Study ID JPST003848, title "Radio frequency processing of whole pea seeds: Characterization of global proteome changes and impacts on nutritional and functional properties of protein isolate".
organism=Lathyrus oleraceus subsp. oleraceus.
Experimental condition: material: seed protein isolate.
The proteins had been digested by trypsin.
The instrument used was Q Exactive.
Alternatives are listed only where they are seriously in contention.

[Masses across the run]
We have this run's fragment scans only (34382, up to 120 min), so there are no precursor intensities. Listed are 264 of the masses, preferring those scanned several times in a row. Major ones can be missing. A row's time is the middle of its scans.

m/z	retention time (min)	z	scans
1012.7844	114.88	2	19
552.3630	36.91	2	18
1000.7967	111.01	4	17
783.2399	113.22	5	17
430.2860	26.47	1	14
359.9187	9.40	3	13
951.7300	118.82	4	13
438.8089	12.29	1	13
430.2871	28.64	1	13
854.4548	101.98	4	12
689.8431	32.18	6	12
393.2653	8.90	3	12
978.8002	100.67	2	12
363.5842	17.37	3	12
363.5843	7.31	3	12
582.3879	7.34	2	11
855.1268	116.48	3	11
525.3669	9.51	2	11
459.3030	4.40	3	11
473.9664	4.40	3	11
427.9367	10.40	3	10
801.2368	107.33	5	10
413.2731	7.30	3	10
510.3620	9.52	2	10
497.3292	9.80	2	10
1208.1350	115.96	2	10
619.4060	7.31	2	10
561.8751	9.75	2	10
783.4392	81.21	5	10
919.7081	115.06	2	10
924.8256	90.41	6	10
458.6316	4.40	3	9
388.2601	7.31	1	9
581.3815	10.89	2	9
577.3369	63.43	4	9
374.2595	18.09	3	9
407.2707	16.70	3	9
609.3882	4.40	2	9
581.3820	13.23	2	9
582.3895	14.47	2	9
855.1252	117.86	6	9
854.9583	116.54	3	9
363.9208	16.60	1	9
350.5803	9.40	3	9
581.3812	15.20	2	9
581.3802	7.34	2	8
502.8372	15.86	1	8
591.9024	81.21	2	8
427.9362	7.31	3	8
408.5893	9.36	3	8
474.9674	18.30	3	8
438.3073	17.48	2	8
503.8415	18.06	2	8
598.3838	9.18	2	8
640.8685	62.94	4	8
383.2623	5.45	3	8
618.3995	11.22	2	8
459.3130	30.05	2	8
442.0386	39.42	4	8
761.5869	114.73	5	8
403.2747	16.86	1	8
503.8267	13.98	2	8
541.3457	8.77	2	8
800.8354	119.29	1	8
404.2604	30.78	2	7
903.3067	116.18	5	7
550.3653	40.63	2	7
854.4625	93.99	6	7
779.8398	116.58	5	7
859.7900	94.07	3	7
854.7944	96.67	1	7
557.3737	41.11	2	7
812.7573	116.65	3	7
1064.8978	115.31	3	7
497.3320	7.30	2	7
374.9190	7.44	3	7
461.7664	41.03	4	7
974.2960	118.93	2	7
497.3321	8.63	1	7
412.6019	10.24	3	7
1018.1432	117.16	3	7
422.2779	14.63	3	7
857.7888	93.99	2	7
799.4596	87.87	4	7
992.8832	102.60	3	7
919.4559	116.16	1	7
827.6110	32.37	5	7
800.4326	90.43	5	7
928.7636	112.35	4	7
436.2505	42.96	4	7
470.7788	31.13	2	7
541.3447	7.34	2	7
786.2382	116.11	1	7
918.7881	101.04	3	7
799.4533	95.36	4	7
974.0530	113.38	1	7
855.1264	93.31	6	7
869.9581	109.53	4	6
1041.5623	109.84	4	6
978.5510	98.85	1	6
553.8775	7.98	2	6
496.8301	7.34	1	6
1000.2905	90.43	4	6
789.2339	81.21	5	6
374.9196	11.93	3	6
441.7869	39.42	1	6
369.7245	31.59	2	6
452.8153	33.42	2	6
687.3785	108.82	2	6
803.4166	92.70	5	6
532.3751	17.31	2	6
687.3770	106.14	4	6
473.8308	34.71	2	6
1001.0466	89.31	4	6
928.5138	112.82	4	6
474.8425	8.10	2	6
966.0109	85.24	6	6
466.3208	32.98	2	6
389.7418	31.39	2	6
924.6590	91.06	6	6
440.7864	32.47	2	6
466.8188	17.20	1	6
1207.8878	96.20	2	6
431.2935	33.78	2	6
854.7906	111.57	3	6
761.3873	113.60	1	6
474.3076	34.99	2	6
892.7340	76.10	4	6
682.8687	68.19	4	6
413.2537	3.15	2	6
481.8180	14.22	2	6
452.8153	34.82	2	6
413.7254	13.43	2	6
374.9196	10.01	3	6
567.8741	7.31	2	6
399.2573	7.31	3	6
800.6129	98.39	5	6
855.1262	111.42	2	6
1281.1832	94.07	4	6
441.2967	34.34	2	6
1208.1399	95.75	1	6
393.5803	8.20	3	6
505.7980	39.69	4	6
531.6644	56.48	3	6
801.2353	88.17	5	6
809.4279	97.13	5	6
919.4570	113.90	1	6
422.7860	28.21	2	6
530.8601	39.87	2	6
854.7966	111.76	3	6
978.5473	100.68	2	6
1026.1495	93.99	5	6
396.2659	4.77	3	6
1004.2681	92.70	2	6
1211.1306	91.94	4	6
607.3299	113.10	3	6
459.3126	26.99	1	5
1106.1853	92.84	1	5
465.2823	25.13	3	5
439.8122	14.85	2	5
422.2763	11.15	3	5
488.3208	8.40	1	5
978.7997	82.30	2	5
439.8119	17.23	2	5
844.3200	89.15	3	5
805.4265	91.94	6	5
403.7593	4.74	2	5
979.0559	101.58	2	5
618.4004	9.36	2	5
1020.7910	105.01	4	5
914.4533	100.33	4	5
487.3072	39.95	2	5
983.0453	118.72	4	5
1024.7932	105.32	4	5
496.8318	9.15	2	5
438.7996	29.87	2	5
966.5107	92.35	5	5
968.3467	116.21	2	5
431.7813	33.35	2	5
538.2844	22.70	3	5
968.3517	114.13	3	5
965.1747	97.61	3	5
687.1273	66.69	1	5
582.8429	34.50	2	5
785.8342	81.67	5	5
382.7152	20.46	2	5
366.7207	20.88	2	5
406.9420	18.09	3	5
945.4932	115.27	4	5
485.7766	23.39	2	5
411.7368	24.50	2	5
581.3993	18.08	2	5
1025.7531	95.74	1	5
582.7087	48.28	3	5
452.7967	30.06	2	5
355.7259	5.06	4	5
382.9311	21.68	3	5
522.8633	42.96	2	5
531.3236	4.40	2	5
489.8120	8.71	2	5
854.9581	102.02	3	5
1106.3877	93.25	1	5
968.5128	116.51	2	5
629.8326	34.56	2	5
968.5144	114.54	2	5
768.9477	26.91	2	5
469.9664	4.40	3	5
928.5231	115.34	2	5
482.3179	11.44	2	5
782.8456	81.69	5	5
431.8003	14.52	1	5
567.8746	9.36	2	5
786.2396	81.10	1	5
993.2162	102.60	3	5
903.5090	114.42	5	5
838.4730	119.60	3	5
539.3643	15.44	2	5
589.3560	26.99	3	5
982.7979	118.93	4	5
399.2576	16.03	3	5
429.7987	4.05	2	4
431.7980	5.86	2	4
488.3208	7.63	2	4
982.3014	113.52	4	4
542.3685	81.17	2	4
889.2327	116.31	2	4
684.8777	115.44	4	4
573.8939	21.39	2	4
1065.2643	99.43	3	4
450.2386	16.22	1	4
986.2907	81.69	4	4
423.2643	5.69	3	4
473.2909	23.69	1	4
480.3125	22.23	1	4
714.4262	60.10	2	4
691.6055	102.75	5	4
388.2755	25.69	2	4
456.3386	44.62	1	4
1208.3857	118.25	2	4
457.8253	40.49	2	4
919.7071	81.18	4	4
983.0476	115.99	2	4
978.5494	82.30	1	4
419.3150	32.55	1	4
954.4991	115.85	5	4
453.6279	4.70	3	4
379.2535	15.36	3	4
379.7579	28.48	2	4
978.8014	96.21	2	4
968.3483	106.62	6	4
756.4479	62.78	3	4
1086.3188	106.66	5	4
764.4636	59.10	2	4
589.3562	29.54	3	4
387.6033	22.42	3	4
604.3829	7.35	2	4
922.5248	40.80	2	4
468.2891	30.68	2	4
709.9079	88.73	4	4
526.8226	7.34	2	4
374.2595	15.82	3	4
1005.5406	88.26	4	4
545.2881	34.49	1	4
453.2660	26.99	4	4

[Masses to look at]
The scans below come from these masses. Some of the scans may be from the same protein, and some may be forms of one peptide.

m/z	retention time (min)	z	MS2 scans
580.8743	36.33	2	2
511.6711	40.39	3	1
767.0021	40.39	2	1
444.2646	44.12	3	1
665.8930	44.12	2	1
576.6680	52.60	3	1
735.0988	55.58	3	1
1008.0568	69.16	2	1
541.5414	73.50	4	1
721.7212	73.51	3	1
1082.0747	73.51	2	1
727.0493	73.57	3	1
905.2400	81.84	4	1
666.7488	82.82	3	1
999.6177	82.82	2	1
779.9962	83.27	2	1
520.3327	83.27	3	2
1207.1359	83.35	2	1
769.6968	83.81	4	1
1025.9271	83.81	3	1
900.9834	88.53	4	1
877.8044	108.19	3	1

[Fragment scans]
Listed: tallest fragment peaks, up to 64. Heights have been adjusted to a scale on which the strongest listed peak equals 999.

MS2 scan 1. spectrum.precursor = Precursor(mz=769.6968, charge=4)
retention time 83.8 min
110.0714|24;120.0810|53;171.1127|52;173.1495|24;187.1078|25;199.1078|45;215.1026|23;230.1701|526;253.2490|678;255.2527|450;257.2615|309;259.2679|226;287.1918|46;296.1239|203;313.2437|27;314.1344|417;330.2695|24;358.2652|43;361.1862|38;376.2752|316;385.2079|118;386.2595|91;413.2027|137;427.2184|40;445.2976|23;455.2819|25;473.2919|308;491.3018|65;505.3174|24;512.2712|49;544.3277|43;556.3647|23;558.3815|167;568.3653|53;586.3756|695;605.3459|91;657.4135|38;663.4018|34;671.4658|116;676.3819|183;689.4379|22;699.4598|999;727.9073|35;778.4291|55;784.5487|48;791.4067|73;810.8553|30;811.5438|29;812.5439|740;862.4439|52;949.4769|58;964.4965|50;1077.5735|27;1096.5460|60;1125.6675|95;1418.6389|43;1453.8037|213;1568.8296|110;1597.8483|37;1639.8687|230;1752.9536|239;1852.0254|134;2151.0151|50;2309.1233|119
First choice: [+229.1629]-GVSLLLPTDVVIADK[+229.1629]FSADANDK[+229.1629] - high, 99%
Source protein: Phosphoglycerate kinase (KIW84_010284, A0A9D5BBA5)
Explained peaks: 120.0810 F immonium, 171.1127 int(PT-CO), 187.1078 int(VS), 199.1078 int(PT), 215.1026 int(DV), 230.1701 whole tag, 287.1918 b1, 296.1239 int(PTD-H2O), 314.1344 int(PTD), 358.2652 a2, 376.2752 y1, 386.2595 b2, 413.2027 int(PTDV), 427.2184 int(LPTD), 445.2976 a3, 455.2819 b3-H2O, 473.2919 b3, 491.3018 y2, 512.2712 int(PTDVV), 544.3277 int(ADK[+229.1629]), 558.3815 a4, 568.3653 b4-H2O, 586.3756 b4, 605.3459 y3, 657.4135 int(IADK[+229.1629]), 663.4018 int(K[+229.1629]FSA), 671.4658 a5, 676.3819 y4, 699.4598 b5, 784.5487 a6, 791.4067 y5, 812.5439 b6, 862.4439 y6, 949.4769 y7, 1096.5460 y8, 1125.6675 b9, 1453.8037 y9, 1568.8296 y10, 1639.8687 y11, 1752.9536 y12, 1852.0254 y13

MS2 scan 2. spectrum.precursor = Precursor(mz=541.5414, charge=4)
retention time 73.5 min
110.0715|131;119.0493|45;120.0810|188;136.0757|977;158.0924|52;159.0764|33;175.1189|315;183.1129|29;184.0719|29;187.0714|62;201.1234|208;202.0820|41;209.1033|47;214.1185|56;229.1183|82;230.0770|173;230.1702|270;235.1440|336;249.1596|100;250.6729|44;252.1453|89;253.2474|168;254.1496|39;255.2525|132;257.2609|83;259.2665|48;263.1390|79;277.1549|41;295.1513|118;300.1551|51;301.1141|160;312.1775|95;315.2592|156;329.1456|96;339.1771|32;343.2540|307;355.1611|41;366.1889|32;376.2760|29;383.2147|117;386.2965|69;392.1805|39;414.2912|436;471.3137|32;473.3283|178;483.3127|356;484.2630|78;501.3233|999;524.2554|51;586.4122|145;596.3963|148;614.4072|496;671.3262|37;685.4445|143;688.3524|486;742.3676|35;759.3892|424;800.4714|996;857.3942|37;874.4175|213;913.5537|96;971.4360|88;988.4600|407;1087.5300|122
First choice: [+229.1629]-LASLADLYVNDAFGTAHR - high, 99%
Source protein: Phosphoglycerate kinase (KIW84_010284, A0A9D5BBA5)
Explained peaks: 110.0715 H immonium, 120.0810 F immonium, 136.0757 Y immonium, 158.0924 y1-NH3, 159.0764 int(AS), 175.1189 y1, 183.1129 int(SL-H2O), 187.0714 int(AD), 201.1234 int(SL), 202.0820 int(ND-CO), 209.1033 int(AH), 214.1185 int(VN), 229.1183 int(DL), 230.0770 int(ND), 230.1702 whole tag, 235.1440 int(YV-CO), 249.1596 int(LY-CO), 263.1390 int(YV), 277.1549 int(LY), 295.1513 y2-NH3, 300.1551 int(LAD), 301.1141 int(NDA), 312.1775 y2, 315.2592 a1, 329.1456 int(VND), 343.2540 b1, 366.1889 y3-NH3, 383.2147 y3, 386.2965 a2, 392.1805 int(DLY), 414.2912 b2, 473.3283 a3, 483.3127 b3-H2O, 484.2630 y4, 501.3233 b3, 524.2554 y5-NH3, 586.4122 a4, 596.3963 b4-H2O, 614.4072 b4, 671.3262 y6-NH3, 685.4445 b5, 688.3524 y6, 742.3676 y7-NH3, 759.3892 y7, 800.4714 b6, 857.3942 y8-NH3, 874.4175 y8, 913.5537 b7, 971.4360 y9-NH3, 988.4600 y9, 1087.5300 y10

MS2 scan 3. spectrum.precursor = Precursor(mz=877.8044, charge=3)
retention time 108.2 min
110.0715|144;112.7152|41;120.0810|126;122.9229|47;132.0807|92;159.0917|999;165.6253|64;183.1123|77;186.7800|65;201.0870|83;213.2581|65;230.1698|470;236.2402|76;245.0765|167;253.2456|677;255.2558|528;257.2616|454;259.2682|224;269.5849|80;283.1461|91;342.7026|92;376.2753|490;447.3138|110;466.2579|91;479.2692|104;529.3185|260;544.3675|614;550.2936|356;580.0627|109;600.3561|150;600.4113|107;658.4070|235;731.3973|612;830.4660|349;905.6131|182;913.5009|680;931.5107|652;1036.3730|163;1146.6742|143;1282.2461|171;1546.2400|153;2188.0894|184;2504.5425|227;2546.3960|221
First choice: [+229.1629]-LADAMVTWIEAWDELNPAK[+229.1629] - high, 99%
Source protein: UDP-arabinopyranose mutase (KIW84_011670, A0A9D5BFI9)
Explained peaks: 159.0917 W immonium, 201.0870 int(EA), 230.1698 whole tag, 245.0765 int(DE), 376.2753 y1, 447.3138 y2, 529.3185 b3, 544.3675 y3, 600.3561 b4, 658.4070 y4, 731.3973 b5, 830.4660 b6, 913.5009 b7-H2O, 931.5107 b7

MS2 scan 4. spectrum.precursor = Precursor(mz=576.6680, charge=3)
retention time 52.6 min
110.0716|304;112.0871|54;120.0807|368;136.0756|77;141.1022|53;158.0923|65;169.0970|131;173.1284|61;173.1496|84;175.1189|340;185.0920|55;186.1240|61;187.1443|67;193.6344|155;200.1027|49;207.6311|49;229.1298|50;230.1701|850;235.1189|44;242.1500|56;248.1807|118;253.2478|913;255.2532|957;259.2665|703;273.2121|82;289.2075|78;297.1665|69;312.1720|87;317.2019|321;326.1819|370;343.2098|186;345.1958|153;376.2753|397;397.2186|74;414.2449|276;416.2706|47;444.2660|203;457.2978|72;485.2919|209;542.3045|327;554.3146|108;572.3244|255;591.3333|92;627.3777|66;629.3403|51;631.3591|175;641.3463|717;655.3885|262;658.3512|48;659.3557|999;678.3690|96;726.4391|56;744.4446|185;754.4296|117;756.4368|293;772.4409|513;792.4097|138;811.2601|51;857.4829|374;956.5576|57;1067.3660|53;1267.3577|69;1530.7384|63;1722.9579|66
First choice: [+229.1629]-SPASSLVTTIQAPAR - high, 99%
Source protein: Large ribosomal subunit protein uL10c (KIW84_040229, A0A9D4X4R9)
Explained peaks: 112.0871 R-NH3 immonium, 141.1022 int(PA-CO), 158.0923 y1-NH3, 169.0970 int(PA), 175.1189 y1, 200.1027 int(QA), 229.1298 y2-NH3, 230.1701 whole tag, 242.1500 int(IQ), 289.2075 a1, 317.2019 b1, 326.1819 y3-NH3, 343.2098 y3, 397.2186 y4-NH3, 414.2449 y4, 457.2978 a3, 485.2919 b3, 542.3045 y5, 554.3146 b4-H2O, 572.3244 b4, 631.3591 a5, 641.3463 b5-H2O, 655.3885 y6, 659.3557 b5, 744.4446 a6, 754.4296 b6-H2O, 756.4368 y7, 772.4409 b6, 857.4829 y8, 956.5576 y9

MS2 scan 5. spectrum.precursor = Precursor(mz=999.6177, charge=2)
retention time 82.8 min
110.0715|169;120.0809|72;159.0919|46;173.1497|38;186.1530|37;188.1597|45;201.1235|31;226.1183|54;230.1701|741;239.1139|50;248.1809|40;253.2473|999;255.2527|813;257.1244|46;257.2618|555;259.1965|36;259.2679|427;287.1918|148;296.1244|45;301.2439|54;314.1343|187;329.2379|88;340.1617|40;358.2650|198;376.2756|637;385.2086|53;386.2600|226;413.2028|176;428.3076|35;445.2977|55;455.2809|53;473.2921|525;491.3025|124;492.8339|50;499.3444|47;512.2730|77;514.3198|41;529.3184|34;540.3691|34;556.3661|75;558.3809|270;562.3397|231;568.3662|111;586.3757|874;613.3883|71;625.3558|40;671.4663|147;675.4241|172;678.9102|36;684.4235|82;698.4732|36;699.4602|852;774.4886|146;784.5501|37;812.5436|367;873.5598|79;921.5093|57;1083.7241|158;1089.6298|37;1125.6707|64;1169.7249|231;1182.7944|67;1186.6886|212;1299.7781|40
Compared with scan 1, the neutral mass is about 1077.54 Da lighter. Recurring here: that scan's b2, b3, b4, b5, b6, b9, y1 and y2. Shifted by that mass: that scan's y11 to 562.3397 (y3 here), y12 to 675.4241 (y4 here), y13 to 774.4886 (y5 here).
First choice: [+229.1629]-GVSLLLPTDVVIADK[+229.1629] - high, 99%
Source protein: Phosphoglycerate kinase (KIW84_010284, A0A9D5BBA5)
Explained peaks: 201.1235 int(SL), 230.1701 whole tag, 259.1965 a1, 287.1918 b1, 296.1244 int(PTD-H2O), 314.1343 int(PTD), 358.2650 a2, 376.2756 y1, 386.2600 b2, 413.2028 int(PTDV), 445.2977 a3, 455.2809 b3-H2O, 473.2921 b3, 491.3025 y2, 512.2730 int(PTDVV), 558.3809 a4, 562.3397 y3, 568.3662 b4-H2O, 586.3757 b4, 625.3558 int(PTDVVI), 671.4663 a5, 675.4241 y4, 699.4602 b5, 774.4886 y5, 784.5501 a6, 812.5436 b6, 873.5598 y6, 1089.6298 y8, 1125.6707 b9, 1186.6886 y9, 1299.7781 y10

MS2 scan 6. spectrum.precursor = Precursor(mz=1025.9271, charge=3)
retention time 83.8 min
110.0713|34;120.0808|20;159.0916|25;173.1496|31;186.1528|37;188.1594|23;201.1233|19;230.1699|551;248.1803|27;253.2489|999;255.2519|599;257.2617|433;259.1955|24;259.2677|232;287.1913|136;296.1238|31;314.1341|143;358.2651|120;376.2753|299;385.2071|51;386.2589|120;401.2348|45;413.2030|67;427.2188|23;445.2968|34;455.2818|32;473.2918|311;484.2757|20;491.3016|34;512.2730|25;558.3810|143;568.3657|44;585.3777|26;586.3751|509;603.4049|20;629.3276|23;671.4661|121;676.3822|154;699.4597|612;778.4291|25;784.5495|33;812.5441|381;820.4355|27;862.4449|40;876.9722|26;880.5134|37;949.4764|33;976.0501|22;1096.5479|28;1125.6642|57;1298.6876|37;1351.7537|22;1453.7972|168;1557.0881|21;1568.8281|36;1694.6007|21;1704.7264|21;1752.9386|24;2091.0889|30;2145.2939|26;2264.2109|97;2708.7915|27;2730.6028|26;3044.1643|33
The same neutral mass as scan 1, in a different charge state and at about the same time. Recurring here: scan 1's y2, y4, y6, y7, y8, y9, y10 and y12.
First choice: [+229.1629]-GVSLLLPTDVVIADK[+229.1629]FSADANDK[+229.1629] - high, 99%
Source protein: Phosphoglycerate kinase (KIW84_010284, A0A9D5BBA5)
Explained peaks: 120.0808 F immonium, 201.1233 int(SL), 230.1699 whole tag, 259.1955 a1, 287.1913 b1, 296.1238 int(PTD-H2O), 314.1341 int(PTD), 358.2651 a2, 376.2753 y1, 386.2589 b2, 413.2030 int(PTDV), 427.2188 int(LPTD), 445.2968 a3, 455.2818 b3-H2O, 473.2918 b3, 491.3016 y2, 512.2730 int(PTDVV), 558.3810 a4, 568.3657 b4-H2O, 586.3751 b4, 671.4661 a5, 676.3822 y4, 699.4597 b5, 784.5495 a6, 812.5441 b6, 820.4355 y11 2+, 862.4449 y6, 876.9722 y12 2+, 949.4764 y7, 976.0501 y14 2+, 1096.5479 y8, 1125.6642 b9, 1453.7972 y9, 1568.8281 y10, 1752.9386 y12, 2264.2109 y17

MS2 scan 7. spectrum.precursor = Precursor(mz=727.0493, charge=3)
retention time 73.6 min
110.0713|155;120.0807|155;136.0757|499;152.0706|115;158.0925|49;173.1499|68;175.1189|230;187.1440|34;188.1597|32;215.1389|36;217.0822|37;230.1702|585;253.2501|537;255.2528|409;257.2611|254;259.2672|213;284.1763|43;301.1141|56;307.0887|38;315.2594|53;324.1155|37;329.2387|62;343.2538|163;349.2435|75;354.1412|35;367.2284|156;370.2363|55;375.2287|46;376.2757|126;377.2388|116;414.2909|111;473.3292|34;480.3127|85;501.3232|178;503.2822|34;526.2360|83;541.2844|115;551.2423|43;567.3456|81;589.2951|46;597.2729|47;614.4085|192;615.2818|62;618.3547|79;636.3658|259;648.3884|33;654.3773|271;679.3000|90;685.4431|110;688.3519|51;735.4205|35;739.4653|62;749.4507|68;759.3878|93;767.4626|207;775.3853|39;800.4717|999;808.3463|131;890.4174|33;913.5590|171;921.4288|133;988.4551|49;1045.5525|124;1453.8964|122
First choice: no peptide assigned

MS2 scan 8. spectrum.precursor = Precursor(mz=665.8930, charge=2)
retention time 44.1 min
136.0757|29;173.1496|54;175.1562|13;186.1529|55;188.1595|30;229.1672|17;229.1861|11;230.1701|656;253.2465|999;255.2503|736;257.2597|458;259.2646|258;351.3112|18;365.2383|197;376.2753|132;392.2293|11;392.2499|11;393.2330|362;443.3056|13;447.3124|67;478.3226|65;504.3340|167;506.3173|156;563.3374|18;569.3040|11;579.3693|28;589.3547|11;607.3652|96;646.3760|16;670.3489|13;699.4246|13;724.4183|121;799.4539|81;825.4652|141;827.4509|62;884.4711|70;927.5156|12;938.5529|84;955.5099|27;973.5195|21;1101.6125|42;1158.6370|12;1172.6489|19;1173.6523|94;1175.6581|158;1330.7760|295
First choice: [+229.1629]-YLTGYGAK[+229.1629] - high, 99%
Source protein: Phosphoglycerate kinase (KIW84_010284, A0A9D5BBA5)
Explained peaks: 136.0757 Y immonium, 230.1701 whole tag, 365.2383 a1, 376.2753 y1, 393.2330 b1, 447.3124 y2, 478.3226 a2, 504.3340 y3, 506.3173 b2, 579.3693 a3, 589.3547 b3-H2O, 607.3652 b3, 646.3760 b4-H2O, 724.4183 y5, 799.4539 a5, 825.4652 y6, 827.4509 b5, 884.4711 b6, 927.5156 a7, 938.5529 y7, 955.5099 b7, 1330.7760 precursor

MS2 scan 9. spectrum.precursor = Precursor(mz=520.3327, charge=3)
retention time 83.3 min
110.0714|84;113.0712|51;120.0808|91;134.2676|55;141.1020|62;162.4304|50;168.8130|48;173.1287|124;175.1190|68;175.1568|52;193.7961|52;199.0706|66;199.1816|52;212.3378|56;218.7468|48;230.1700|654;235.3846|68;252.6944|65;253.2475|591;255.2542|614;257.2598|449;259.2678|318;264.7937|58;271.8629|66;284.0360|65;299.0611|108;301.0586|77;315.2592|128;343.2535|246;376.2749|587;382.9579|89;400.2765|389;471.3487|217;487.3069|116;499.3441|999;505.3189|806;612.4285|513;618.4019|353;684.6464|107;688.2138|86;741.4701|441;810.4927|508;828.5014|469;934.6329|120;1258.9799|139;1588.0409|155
First choice: [+229.1629]-IGVIESLLEK[+229.1629] - high, 99%
Source protein: Phosphoglycerate kinase (KIW84_010284, A0A9D5BBA5)
Explained peaks: 230.1700 whole tag, 315.2592 a1, 343.2535 b1, 376.2749 y1, 400.2765 b2, 471.3487 a3, 487.3069 y2-H2O, 499.3441 b3, 505.3189 y2, 612.4285 b4, 618.4019 y3, 741.4701 b5, 810.4927 b6-H2O, 828.5014 b6

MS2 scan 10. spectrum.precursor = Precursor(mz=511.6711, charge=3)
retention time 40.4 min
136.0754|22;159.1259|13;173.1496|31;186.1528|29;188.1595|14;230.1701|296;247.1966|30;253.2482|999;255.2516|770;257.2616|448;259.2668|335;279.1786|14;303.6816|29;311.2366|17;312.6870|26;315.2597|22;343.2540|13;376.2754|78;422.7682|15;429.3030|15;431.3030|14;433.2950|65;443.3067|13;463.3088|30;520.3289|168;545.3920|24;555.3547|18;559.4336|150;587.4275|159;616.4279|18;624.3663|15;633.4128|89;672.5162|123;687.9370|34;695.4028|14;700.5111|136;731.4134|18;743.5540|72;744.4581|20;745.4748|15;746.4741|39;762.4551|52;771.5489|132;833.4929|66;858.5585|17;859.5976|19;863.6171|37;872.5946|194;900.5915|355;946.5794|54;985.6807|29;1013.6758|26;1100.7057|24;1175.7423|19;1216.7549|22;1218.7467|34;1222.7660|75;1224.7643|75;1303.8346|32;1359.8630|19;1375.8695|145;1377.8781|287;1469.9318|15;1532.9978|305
First choice: [+229.1629]-K[+229.1629]LAEISGK[+229.1629] - high, 99%
Source protein: Phosphoglycerate kinase (KIW84_010284, A0A9D5BBA5)
Explained peaks: 230.1701 whole tag, 376.2754 y1, 433.2950 y2, 520.3289 y3, 559.4336 a1, 587.4275 b1, 633.4128 y4, 672.5162 a2, 700.5111 b2, 743.5540 a3, 762.4551 y5, 771.5489 b3, 833.4929 y6, 872.5946 a4, 900.5915 b4, 946.5794 y7, 985.6807 a5, 1013.6758 b5, 1100.7057 b6, 1532.9978 precursor

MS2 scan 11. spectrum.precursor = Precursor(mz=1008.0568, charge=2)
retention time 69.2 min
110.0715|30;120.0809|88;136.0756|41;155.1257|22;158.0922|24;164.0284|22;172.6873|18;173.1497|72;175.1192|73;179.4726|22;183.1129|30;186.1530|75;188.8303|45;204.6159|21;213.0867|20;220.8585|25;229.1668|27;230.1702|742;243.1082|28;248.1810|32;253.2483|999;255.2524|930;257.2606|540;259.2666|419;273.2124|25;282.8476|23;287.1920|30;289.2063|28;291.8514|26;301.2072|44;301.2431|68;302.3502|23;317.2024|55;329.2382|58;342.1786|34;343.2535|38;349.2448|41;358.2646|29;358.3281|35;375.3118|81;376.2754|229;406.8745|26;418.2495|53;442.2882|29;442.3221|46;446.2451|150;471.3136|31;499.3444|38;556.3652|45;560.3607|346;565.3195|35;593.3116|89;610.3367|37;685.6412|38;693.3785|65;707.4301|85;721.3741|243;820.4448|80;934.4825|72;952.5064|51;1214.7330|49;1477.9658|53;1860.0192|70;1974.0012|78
First choice: [+229.1629]-SEFQVNQVFFPSK[+229.1629] - high, 99%
Source protein: Prolyl endopeptidase (KIW84_050379, A0A9D4WH88)
Explained peaks: 120.0809 F immonium, 230.1702 whole tag, 289.2063 a1, 317.2024 b1, 342.1786 int(QVN), 358.2646 y1-H2O, 376.2754 y1, 418.2495 a2, 446.2451 b2, 560.3607 y3, 565.3195 a3, 593.3116 b3, 693.3785 a4, 707.4301 y4, 721.3741 b4, 820.4448 b5, 934.4825 b6

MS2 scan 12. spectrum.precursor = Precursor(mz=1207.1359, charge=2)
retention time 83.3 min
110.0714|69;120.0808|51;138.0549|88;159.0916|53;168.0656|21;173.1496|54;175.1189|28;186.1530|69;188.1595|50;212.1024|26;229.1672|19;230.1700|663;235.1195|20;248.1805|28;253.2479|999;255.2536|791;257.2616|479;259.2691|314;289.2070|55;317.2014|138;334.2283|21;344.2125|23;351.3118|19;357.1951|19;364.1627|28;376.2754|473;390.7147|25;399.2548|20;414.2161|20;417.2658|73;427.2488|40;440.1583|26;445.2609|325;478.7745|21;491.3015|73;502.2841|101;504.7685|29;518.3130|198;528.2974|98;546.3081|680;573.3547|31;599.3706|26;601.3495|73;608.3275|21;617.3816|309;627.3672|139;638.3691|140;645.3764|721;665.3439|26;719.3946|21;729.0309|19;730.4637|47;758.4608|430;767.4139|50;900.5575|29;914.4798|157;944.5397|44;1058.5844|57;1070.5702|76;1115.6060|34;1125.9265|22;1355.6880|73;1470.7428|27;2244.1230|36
First choice: [+229.1629]-SQTVIWNGPMGVFEFDK[+229.1629] - high, 99%
Source protein: Phosphoglycerate kinase (KIW84_010284, A0A9D5BBA5)
Explained peaks: 120.0808 F immonium, 159.0916 W immonium, 230.1700 whole tag, 289.2070 a1, 317.2014 b1, 376.2754 y1, 414.2161 int(IWN), 417.2658 a2, 427.2488 b2-H2O, 445.2609 b2, 491.3015 y2, 518.3130 a3, 528.2974 b3-H2O, 546.3081 b3, 617.3816 a4, 627.3672 b4-H2O, 638.3691 y3, 645.3764 b4, 730.4637 a5, 758.4608 b5, 767.4139 y4, 914.4798 y5, 944.5397 b6, 1058.5844 b7, 1070.5702 y7, 1115.6060 b8, 1355.6880 y10

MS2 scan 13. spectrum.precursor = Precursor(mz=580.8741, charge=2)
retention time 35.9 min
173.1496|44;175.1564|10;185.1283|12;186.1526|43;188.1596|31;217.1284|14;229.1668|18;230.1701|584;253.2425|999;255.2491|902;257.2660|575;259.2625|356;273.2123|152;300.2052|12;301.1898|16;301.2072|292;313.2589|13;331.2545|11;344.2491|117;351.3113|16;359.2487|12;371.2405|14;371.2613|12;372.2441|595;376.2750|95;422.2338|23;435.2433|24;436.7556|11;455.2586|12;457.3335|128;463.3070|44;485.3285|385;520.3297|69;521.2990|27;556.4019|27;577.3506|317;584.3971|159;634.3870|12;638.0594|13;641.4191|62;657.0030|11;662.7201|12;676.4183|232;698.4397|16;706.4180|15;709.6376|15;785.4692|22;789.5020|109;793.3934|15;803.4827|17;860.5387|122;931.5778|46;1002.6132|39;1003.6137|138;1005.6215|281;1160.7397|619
First choice: [+229.1629]-AAIVGGSK[+229.1629] - high, 99%
Source protein: Phosphoglycerate kinase (KIW84_010284, A0A9D5BBA5)
Explained peaks: 230.1701 whole tag, 273.2123 a1, 301.2072 b1, 344.2491 a2, 359.2487 y1-NH3, 372.2441 b2, 376.2750 y1, 457.3335 a3, 463.3070 y2, 485.3285 b3, 520.3297 y3, 556.4019 a4, 577.3506 y4, 584.3971 b4, 641.4191 b5, 676.4183 y5, 698.4397 b6, 785.4692 b7, 789.5020 y6, 860.5387 y7, 1160.7397 precursor

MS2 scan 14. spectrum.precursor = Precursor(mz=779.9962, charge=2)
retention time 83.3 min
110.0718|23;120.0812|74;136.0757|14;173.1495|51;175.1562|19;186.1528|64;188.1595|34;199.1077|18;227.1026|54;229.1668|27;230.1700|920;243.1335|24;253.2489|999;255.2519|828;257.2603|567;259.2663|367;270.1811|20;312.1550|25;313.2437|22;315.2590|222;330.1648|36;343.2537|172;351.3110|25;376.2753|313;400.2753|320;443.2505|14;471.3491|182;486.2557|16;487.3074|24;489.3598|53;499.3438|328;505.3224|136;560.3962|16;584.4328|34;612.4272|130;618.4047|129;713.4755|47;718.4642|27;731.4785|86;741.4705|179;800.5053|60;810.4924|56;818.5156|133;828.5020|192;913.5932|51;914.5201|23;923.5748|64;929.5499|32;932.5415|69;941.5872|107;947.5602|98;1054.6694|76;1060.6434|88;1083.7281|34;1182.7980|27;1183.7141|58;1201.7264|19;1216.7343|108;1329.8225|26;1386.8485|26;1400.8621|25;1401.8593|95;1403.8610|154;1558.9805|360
The same neutral mass as scan 9, in a different charge state and at about the same time. Recurring here: that scan's b2, b3, b4, b5, b6, y1, y2 and y3.
First choice: [+229.1629]-IGVIESLLEK[+229.1629] - high, 99%
Source protein: Phosphoglycerate kinase (KIW84_010284, A0A9D5BBA5)
Explained peaks: 230.1700 whole tag, 270.1811 int(GVI), 312.1550 int(IES-H2O), 315.2590 a1, 330.1648 int(IES), 343.2537 b1, 376.2753 y1, 400.2753 b2, 443.2505 int(IESL), 471.3491 a3, 487.3074 y2-H2O, 499.3438 b3, 505.3224 y2, 584.4328 a4, 612.4272 b4, 618.4047 y3, 713.4755 y4-H2O, 731.4785 y4, 741.4705 b5, 800.5053 y5-H2O, 810.4924 b6-H2O, 818.5156 y5, 828.5020 b6, 913.5932 a7, 923.5748 b7-H2O, 929.5499 y6-H2O, 941.5872 b7, 947.5602 y6, 1054.6694 b8, 1060.6434 y7, 1183.7141 b9, 1216.7343 y9, 1558.9805 precursor

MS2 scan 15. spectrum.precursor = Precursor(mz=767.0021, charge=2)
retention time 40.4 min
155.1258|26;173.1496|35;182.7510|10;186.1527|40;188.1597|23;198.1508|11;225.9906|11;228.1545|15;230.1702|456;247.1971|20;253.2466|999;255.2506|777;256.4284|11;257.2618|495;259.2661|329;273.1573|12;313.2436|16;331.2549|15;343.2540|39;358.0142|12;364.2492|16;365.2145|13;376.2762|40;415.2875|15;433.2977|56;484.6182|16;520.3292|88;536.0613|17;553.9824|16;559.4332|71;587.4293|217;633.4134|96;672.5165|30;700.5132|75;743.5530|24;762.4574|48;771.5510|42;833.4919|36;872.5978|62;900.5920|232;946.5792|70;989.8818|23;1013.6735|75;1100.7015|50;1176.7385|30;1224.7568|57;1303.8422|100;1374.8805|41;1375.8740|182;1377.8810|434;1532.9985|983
Same neutral mass as scan 10, in a different charge state and at about the same time. Shared peaks include scan 10's b6, y1, y2, y3, y4, y5, y6 and y7.
First choice: [+229.1629]-K[+229.1629]LAEISGK[+229.1629] - high, 99%
Source protein: Phosphoglycerate kinase (KIW84_010284, A0A9D5BBA5)
Explained peaks: 230.1702 whole tag, 376.2762 y1, 415.2875 y2-H2O, 433.2977 y2, 520.3292 y3, 559.4332 a1, 587.4293 b1, 633.4134 y4, 672.5165 a2, 700.5132 b2, 743.5530 a3, 762.4574 y5, 771.5510 b3, 833.4919 y6, 872.5978 a4, 900.5920 b4, 946.5792 y7, 1013.6735 b5, 1100.7015 b6, 1532.9985 precursor

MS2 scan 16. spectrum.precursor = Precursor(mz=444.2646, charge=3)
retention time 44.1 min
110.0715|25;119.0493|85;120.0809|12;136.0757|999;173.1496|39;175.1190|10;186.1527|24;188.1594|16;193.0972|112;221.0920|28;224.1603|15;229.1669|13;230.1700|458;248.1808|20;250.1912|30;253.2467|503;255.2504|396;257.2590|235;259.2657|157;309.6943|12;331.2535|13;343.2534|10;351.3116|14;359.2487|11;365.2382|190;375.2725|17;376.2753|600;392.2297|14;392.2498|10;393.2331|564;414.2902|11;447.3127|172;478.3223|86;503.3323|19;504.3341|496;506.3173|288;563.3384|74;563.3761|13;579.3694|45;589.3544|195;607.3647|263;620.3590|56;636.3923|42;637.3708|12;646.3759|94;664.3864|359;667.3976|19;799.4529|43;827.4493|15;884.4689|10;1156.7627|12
The same neutral mass as scan 8, at another charge and at about the same time. The peaks in common include scan 8's b1, b2, b3, b5, b6, y1, y2 and y3.
First choice: [+229.1629]-YLTGYGAK[+229.1629] - high, 99%
Source protein: Phosphoglycerate kinase (KIW84_010284, A0A9D5BBA5)
Explained peaks: 136.0757 Y immonium, 193.0972 int(GY-CO), 221.0920 int(GY), 224.1603 y2 2+, 230.1700 whole tag, 359.2487 y1-NH3, 365.2382 a1, 376.2753 y1, 393.2331 b1, 447.3127 y2, 478.3223 a2, 504.3341 y3, 506.3173 b2, 579.3694 a3, 589.3544 b3-H2O, 607.3647 b3, 636.3923 a4, 646.3759 b4-H2O, 664.3864 b4, 667.3976 y4, 799.4529 a5, 827.4493 b5, 884.4689 b6

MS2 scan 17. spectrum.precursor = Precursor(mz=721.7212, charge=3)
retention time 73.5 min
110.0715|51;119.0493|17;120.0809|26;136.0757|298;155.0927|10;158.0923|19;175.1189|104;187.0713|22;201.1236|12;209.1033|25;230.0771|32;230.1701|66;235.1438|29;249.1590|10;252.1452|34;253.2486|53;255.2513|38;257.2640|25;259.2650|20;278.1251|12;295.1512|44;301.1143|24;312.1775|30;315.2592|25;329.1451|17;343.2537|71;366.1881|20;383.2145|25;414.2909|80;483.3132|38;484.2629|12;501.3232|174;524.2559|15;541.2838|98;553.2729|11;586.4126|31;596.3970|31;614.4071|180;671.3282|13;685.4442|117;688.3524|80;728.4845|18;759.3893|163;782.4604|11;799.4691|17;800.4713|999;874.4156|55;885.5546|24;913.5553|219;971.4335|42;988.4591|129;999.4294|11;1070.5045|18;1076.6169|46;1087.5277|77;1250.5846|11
The same neutral mass as scan 2, at another charge and at about the same time. Shared peaks include scan 2's y2, y3, y4, y6, y7, y8, y9 and y10.
First choice: [+229.1629]-LASLADLYVNDAFGTAHR - high, 99%
Source protein: Phosphoglycerate kinase (KIW84_010284, A0A9D5BBA5)
Explained peaks: 110.0715 H immonium, 120.0809 F immonium, 136.0757 Y immonium, 158.0923 y1-NH3, 175.1189 y1, 187.0713 int(AD), 201.1236 int(SL), 209.1033 int(AH), 230.0771 int(ND), 230.1701 whole tag, 295.1512 y2-NH3, 301.1143 int(NDA), 312.1775 y2, 315.2592 a1, 329.1451 int(VND), 343.2537 b1, 366.1881 y3-NH3, 383.2145 y3, 414.2909 b2, 483.3132 b3-H2O, 484.2629 y4, 501.3232 b3, 524.2559 y5-NH3, 541.2838 y5, 586.4126 a4, 596.3970 b4-H2O, 614.4071 b4, 671.3282 y6-NH3, 685.4442 b5, 688.3524 y6, 759.3893 y7, 782.4604 b6-H2O, 800.4713 b6, 874.4156 y8, 885.5546 a7, 913.5553 b7, 971.4335 y9-NH3, 988.4591 y9, 1070.5045 y10-NH3, 1076.6169 b8, 1087.5277 y10, 1250.5846 y11

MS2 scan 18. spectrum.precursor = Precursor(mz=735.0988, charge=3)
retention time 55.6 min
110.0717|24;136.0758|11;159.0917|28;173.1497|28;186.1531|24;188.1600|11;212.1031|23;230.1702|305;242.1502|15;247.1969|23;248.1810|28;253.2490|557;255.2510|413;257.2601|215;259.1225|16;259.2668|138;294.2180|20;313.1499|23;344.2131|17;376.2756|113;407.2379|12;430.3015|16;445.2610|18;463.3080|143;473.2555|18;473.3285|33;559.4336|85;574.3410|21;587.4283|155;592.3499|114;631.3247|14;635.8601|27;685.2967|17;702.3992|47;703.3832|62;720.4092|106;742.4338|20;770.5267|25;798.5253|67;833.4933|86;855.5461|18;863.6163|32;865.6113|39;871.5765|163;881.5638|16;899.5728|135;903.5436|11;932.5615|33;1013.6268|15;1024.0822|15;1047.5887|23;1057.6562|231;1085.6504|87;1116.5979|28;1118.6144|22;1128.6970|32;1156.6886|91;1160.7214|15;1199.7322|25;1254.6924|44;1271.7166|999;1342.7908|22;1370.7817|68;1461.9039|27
First choice: [+229.1629]-K[+229.1629]PNTWADVLQESK[+229.1629] - high, 99%
Source protein: Prolyl endopeptidase (KIW84_050379, A0A9D4WH88)
Explained peaks: 159.0917 W immonium, 212.1031 int(PN), 230.1702 whole tag, 242.1502 int(LQ), 294.2180 b1 2+, 313.1499 int(PNT), 376.2756 y1, 463.3080 y2, 559.4336 a1, 574.3410 y3-H2O, 587.4283 b1, 592.3499 y3, 685.2967 int(PNTWAD), 702.3992 y4-H2O, 703.3832 y10 2+, 720.4092 y4, 742.4338 b9 2+, 770.5267 a3, 798.5253 b3, 833.4933 y5, 871.5765 a4, 881.5638 b4-H2O, 899.5728 b4, 932.5615 y6, 1047.5887 y7, 1057.6562 a5, 1085.6504 b5, 1128.6970 a6, 1156.6886 b6, 1254.6924 b7-NH3, 1271.7166 b7, 1342.7908 a8, 1370.7817 b8

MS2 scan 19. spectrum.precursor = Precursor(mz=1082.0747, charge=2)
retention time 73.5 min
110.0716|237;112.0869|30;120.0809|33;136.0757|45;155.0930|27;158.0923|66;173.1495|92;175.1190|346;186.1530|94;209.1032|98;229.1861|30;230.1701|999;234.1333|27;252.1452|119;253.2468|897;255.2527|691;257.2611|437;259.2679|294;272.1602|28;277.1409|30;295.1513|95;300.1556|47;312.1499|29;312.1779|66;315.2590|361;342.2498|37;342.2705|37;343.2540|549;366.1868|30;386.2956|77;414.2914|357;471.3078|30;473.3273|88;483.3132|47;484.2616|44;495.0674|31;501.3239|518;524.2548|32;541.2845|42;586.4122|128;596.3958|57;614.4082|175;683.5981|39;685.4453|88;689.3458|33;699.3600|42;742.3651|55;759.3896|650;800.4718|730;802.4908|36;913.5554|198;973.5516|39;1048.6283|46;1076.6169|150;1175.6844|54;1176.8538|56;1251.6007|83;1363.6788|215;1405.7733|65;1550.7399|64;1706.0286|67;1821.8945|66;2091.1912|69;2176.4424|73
Same neutral mass as scan 2, in a different charge state and at about the same time. Recurring here: that scan's b4, b5, b6, b7, y1, y2, y4 and y7.
First choice: [+229.1629]-LASLADLYVNDAFGTAHR - high, 99%
Source protein: Phosphoglycerate kinase (KIW84_010284, A0A9D5BBA5)
Explained peaks: 110.0716 H immonium, 112.0869 R-NH3 immonium, 120.0809 F immonium, 136.0757 Y immonium, 158.0923 y1-NH3, 175.1190 y1, 209.1032 int(AH), 230.1701 whole tag, 272.1602 int(ASL), 295.1513 y2-NH3, 300.1556 int(LAD), 312.1779 y2, 315.2590 a1, 343.2540 b1, 366.1868 y3-NH3, 386.2956 a2, 414.2914 b2, 473.3273 a3, 483.3132 b3-H2O, 484.2616 y4, 501.3239 b3, 524.2548 y5-NH3, 541.2845 y5, 586.4122 a4, 596.3958 b4-H2O, 614.4082 b4, 685.4453 b5, 742.3651 y7-NH3, 759.3896 y7, 800.4718 b6, 913.5554 b7, 1048.6283 a8, 1076.6169 b8, 1175.6844 b9, 1363.6788 y12

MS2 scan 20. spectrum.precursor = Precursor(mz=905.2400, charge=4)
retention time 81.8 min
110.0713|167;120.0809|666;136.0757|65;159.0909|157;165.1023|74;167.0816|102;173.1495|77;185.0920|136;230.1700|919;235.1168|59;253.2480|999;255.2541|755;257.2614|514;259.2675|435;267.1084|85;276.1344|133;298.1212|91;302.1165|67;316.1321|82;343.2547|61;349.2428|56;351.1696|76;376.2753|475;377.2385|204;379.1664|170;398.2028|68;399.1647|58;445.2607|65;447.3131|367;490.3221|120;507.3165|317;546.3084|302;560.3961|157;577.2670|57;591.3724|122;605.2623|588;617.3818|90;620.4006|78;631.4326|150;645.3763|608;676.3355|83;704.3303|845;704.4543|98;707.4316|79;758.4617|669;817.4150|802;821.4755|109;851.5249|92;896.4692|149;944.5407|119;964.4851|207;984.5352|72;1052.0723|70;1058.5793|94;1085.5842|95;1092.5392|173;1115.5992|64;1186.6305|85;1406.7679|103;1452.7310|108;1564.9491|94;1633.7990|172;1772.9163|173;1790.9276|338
Compared with scan 12, this peptide measures about 1204.67 Da heavier. Recurring here: that scan's b2, b3, b4, b5, b6, b7, b8 and y1.
First choice: [+229.1629]-SQTVIWNGPM[+15.9949]GVFEFDK[+229.1629]FAAGTEAIAK[+229.1629] - high, 99%
Source protein: Phosphoglycerate kinase (KIW84_010284, A0A9D5BBA5)
Explained peaks: 120.0809 F immonium, 159.0909 W immonium, 230.1700 whole tag, 302.1165 int(GPM[+15.9949]), 376.2753 y1, 445.2607 b2, 447.3131 y2, 546.3084 b3, 560.3961 y3, 617.3818 a4, 631.4326 y4, 645.3763 b4, 758.4617 b5, 944.5407 b6, 1052.0723 y15 2+, 1058.5793 b7, 1115.5992 b8, 1564.9491 y11

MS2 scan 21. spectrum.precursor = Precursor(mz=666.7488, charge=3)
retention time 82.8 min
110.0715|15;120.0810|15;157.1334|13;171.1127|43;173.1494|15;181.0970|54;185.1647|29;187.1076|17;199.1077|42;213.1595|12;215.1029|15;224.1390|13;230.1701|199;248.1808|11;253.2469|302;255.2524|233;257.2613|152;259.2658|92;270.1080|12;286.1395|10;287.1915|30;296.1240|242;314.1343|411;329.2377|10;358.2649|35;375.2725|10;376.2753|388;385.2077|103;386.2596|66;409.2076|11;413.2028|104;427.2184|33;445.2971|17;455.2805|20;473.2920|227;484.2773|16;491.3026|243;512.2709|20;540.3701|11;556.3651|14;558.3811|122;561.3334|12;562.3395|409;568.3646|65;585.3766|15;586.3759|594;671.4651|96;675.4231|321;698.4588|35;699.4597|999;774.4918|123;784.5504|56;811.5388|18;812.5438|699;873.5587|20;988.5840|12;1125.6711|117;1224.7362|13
Same neutral mass as scan 5, at another charge and at about the same time. Recurring here: that scan's b6, b9, y1, y2, y3, y4, y5 and y6.
First choice: [+229.1629]-GVSLLLPTDVVIADK[+229.1629] - high, 99%
Source protein: Phosphoglycerate kinase (KIW84_010284, A0A9D5BBA5)
Explained peaks: 171.1127 int(PT-CO), 181.0970 int(PT-H2O), 185.1647 int(VI-CO), 187.1076 int(VS), 199.1077 int(PT), 213.1595 int(VI), 215.1029 int(DV), 230.1701 whole tag, 287.1915 b1, 296.1240 int(PTD-H2O), 314.1343 int(PTD), 358.2649 a2, 376.2753 y1, 386.2596 b2, 413.2028 int(PTDV), 427.2184 int(LPTD), 445.2971 a3, 455.2805 b3-H2O, 473.2920 b3, 491.3026 y2, 512.2709 int(PTDVV), 558.3811 a4, 562.3395 y3, 568.3646 b4-H2O, 586.3759 b4, 671.4651 a5, 675.4231 y4, 699.4597 b5, 774.4918 y5, 784.5504 a6, 812.5438 b6, 873.5587 y6, 988.5840 y7, 1125.6711 b9, 1224.7362 b10

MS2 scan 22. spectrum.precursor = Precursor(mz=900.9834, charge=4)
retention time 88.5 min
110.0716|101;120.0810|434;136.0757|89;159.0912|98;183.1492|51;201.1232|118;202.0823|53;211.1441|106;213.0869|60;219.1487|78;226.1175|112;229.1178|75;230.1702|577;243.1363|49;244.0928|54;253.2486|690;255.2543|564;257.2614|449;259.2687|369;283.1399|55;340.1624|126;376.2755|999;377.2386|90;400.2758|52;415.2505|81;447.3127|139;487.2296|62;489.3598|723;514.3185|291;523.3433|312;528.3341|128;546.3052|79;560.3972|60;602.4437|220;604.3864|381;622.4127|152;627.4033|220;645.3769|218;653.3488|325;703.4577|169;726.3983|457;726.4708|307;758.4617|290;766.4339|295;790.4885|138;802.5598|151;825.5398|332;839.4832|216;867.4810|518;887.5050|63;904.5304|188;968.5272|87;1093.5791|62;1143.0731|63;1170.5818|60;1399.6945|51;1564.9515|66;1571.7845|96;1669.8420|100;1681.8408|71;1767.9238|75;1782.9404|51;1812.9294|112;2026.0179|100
First choice: [+229.1629]-SQTVIWN[-17.0265]GPM[+15.9949]GVFEFDK[+229.1629]FAAGTEAIAK[+229.1629] - very low, 20%; alternatively [+229.1629]-SQTVIW[+15.9949]N[-17.0265]GPMGVFEFDK[+229.1629]FAAGTEAIAK[+229.1629] - very low, 10%; alternatively [+229.1629]-SQTVIWN[-17.0265]GP[+15.9949]MGVFEFDK[+229.1629]FAAGTEAIAK[+229.1629] - very low, 5%
Same sequence; the site is what is uncertain.
Source protein: Phosphoglycerate kinase (KIW84_010284, A0A9D5BBA5), if the peptide is right
Explained peaks, assuming the first: 120.0810 F immonium, 159.0912 W immonium, 230.1702 whole tag, 376.2755 y1, 447.3127 y2, 546.3052 b3, 560.3972 y3, 645.3769 b4, 758.4617 b5, 1399.6945 b11, 1564.9515 y11

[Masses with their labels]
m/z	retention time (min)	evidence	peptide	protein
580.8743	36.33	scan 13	[+229.1629]-AAIVGGSK[+229.1629]	Phosphoglycerate kinase (A0A9D5BBA5)
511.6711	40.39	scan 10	[+229.1629]-K[+229.1629]LAEISGK[+229.1629]	Phosphoglycerate kinase (A0A9D5BBA5)
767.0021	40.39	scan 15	[+229.1629]-K[+229.1629]LAEISGK[+229.1629]	Phosphoglycerate kinase (A0A9D5BBA5)
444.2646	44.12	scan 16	[+229.1629]-YLTGYGAK[+229.1629]	Phosphoglycerate kinase (A0A9D5BBA5)
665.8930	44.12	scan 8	[+229.1629]-YLTGYGAK[+229.1629]	Phosphoglycerate kinase (A0A9D5BBA5)
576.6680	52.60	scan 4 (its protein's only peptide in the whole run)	[+229.1629]-SPASSLVTTIQAPAR	Large ribosomal subunit protein uL10c (A0A9D4X4R9) (rests on one peptide)
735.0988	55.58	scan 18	[+229.1629]-K[+229.1629]PNTWADVLQESK[+229.1629]	Prolyl endopeptidase (A0A9D4WH88)
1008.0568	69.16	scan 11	[+229.1629]-SEFQVNQVFFPSK[+229.1629]	Prolyl endopeptidase (A0A9D4WH88)
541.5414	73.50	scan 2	[+229.1629]-LASLADLYVNDAFGTAHR	Phosphoglycerate kinase (A0A9D5BBA5)
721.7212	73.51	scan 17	[+229.1629]-LASLADLYVNDAFGTAHR	Phosphoglycerate kinase (A0A9D5BBA5)
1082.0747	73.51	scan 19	[+229.1629]-LASLADLYVNDAFGTAHR	Phosphoglycerate kinase (A0A9D5BBA5)
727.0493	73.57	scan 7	unassigned	-
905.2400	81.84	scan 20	[+229.1629]-SQTVIWNGPM[+15.9949]GVFEFDK[+229.1629]FAAGTEAIAK[+229.1629]	Phosphoglycerate kinase (A0A9D5BBA5)
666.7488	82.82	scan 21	[+229.1629]-GVSLLLPTDVVIADK[+229.1629]	Phosphoglycerate kinase (A0A9D5BBA5)
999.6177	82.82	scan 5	[+229.1629]-GVSLLLPTDVVIADK[+229.1629]	Phosphoglycerate kinase (A0A9D5BBA5)
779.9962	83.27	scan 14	[+229.1629]-IGVIESLLEK[+229.1629]	Phosphoglycerate kinase (A0A9D5BBA5)
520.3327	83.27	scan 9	[+229.1629]-IGVIESLLEK[+229.1629]	Phosphoglycerate kinase (A0A9D5BBA5)
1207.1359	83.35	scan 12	[+229.1629]-SQTVIWNGPMGVFEFDK[+229.1629]	Phosphoglycerate kinase (A0A9D5BBA5)
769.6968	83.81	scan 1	[+229.1629]-GVSLLLPTDVVIADK[+229.1629]FSADANDK[+229.1629]	Phosphoglycerate kinase (A0A9D5BBA5)
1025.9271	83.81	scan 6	[+229.1629]-GVSLLLPTDVVIADK[+229.1629]FSADANDK[+229.1629]	Phosphoglycerate kinase (A0A9D5BBA5)
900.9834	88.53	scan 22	[+229.1629]-SQTVIWN[-17.0265]GPM[+15.9949]GVFEFDK[+229.1629]FAAGTEAIAK[+229.1629] (only a guess)	Phosphoglycerate kinase (A0A9D5BBA5), if the peptide is right
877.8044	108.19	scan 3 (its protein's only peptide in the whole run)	[+229.1629]-LADAMVTWIEAWDELNPAK[+229.1629]	UDP-arabinopyranose mutase (A0A9D5BFI9) (rests on one peptide)

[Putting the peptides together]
- Scans 1, 2, 5, 6, 8, 9, 10, 12, 13, 14, 15, 16, 17, 19, 20 and 21: 9 peptides of Phosphoglycerate kinase (KIW84_010284, A0A9D5BBA5). These scans cover residues 145-152, 232-249, 289-296, 301-310, 356-378 and 409-443 of its 495 residues. Scan 22 may belong here too.
- Scans 11 and 18: 2 peptides of Prolyl endopeptidase (KIW84_050379, A0A9D4WH88). These scans cover residues 333-345 and 444-456 of its 728 residues.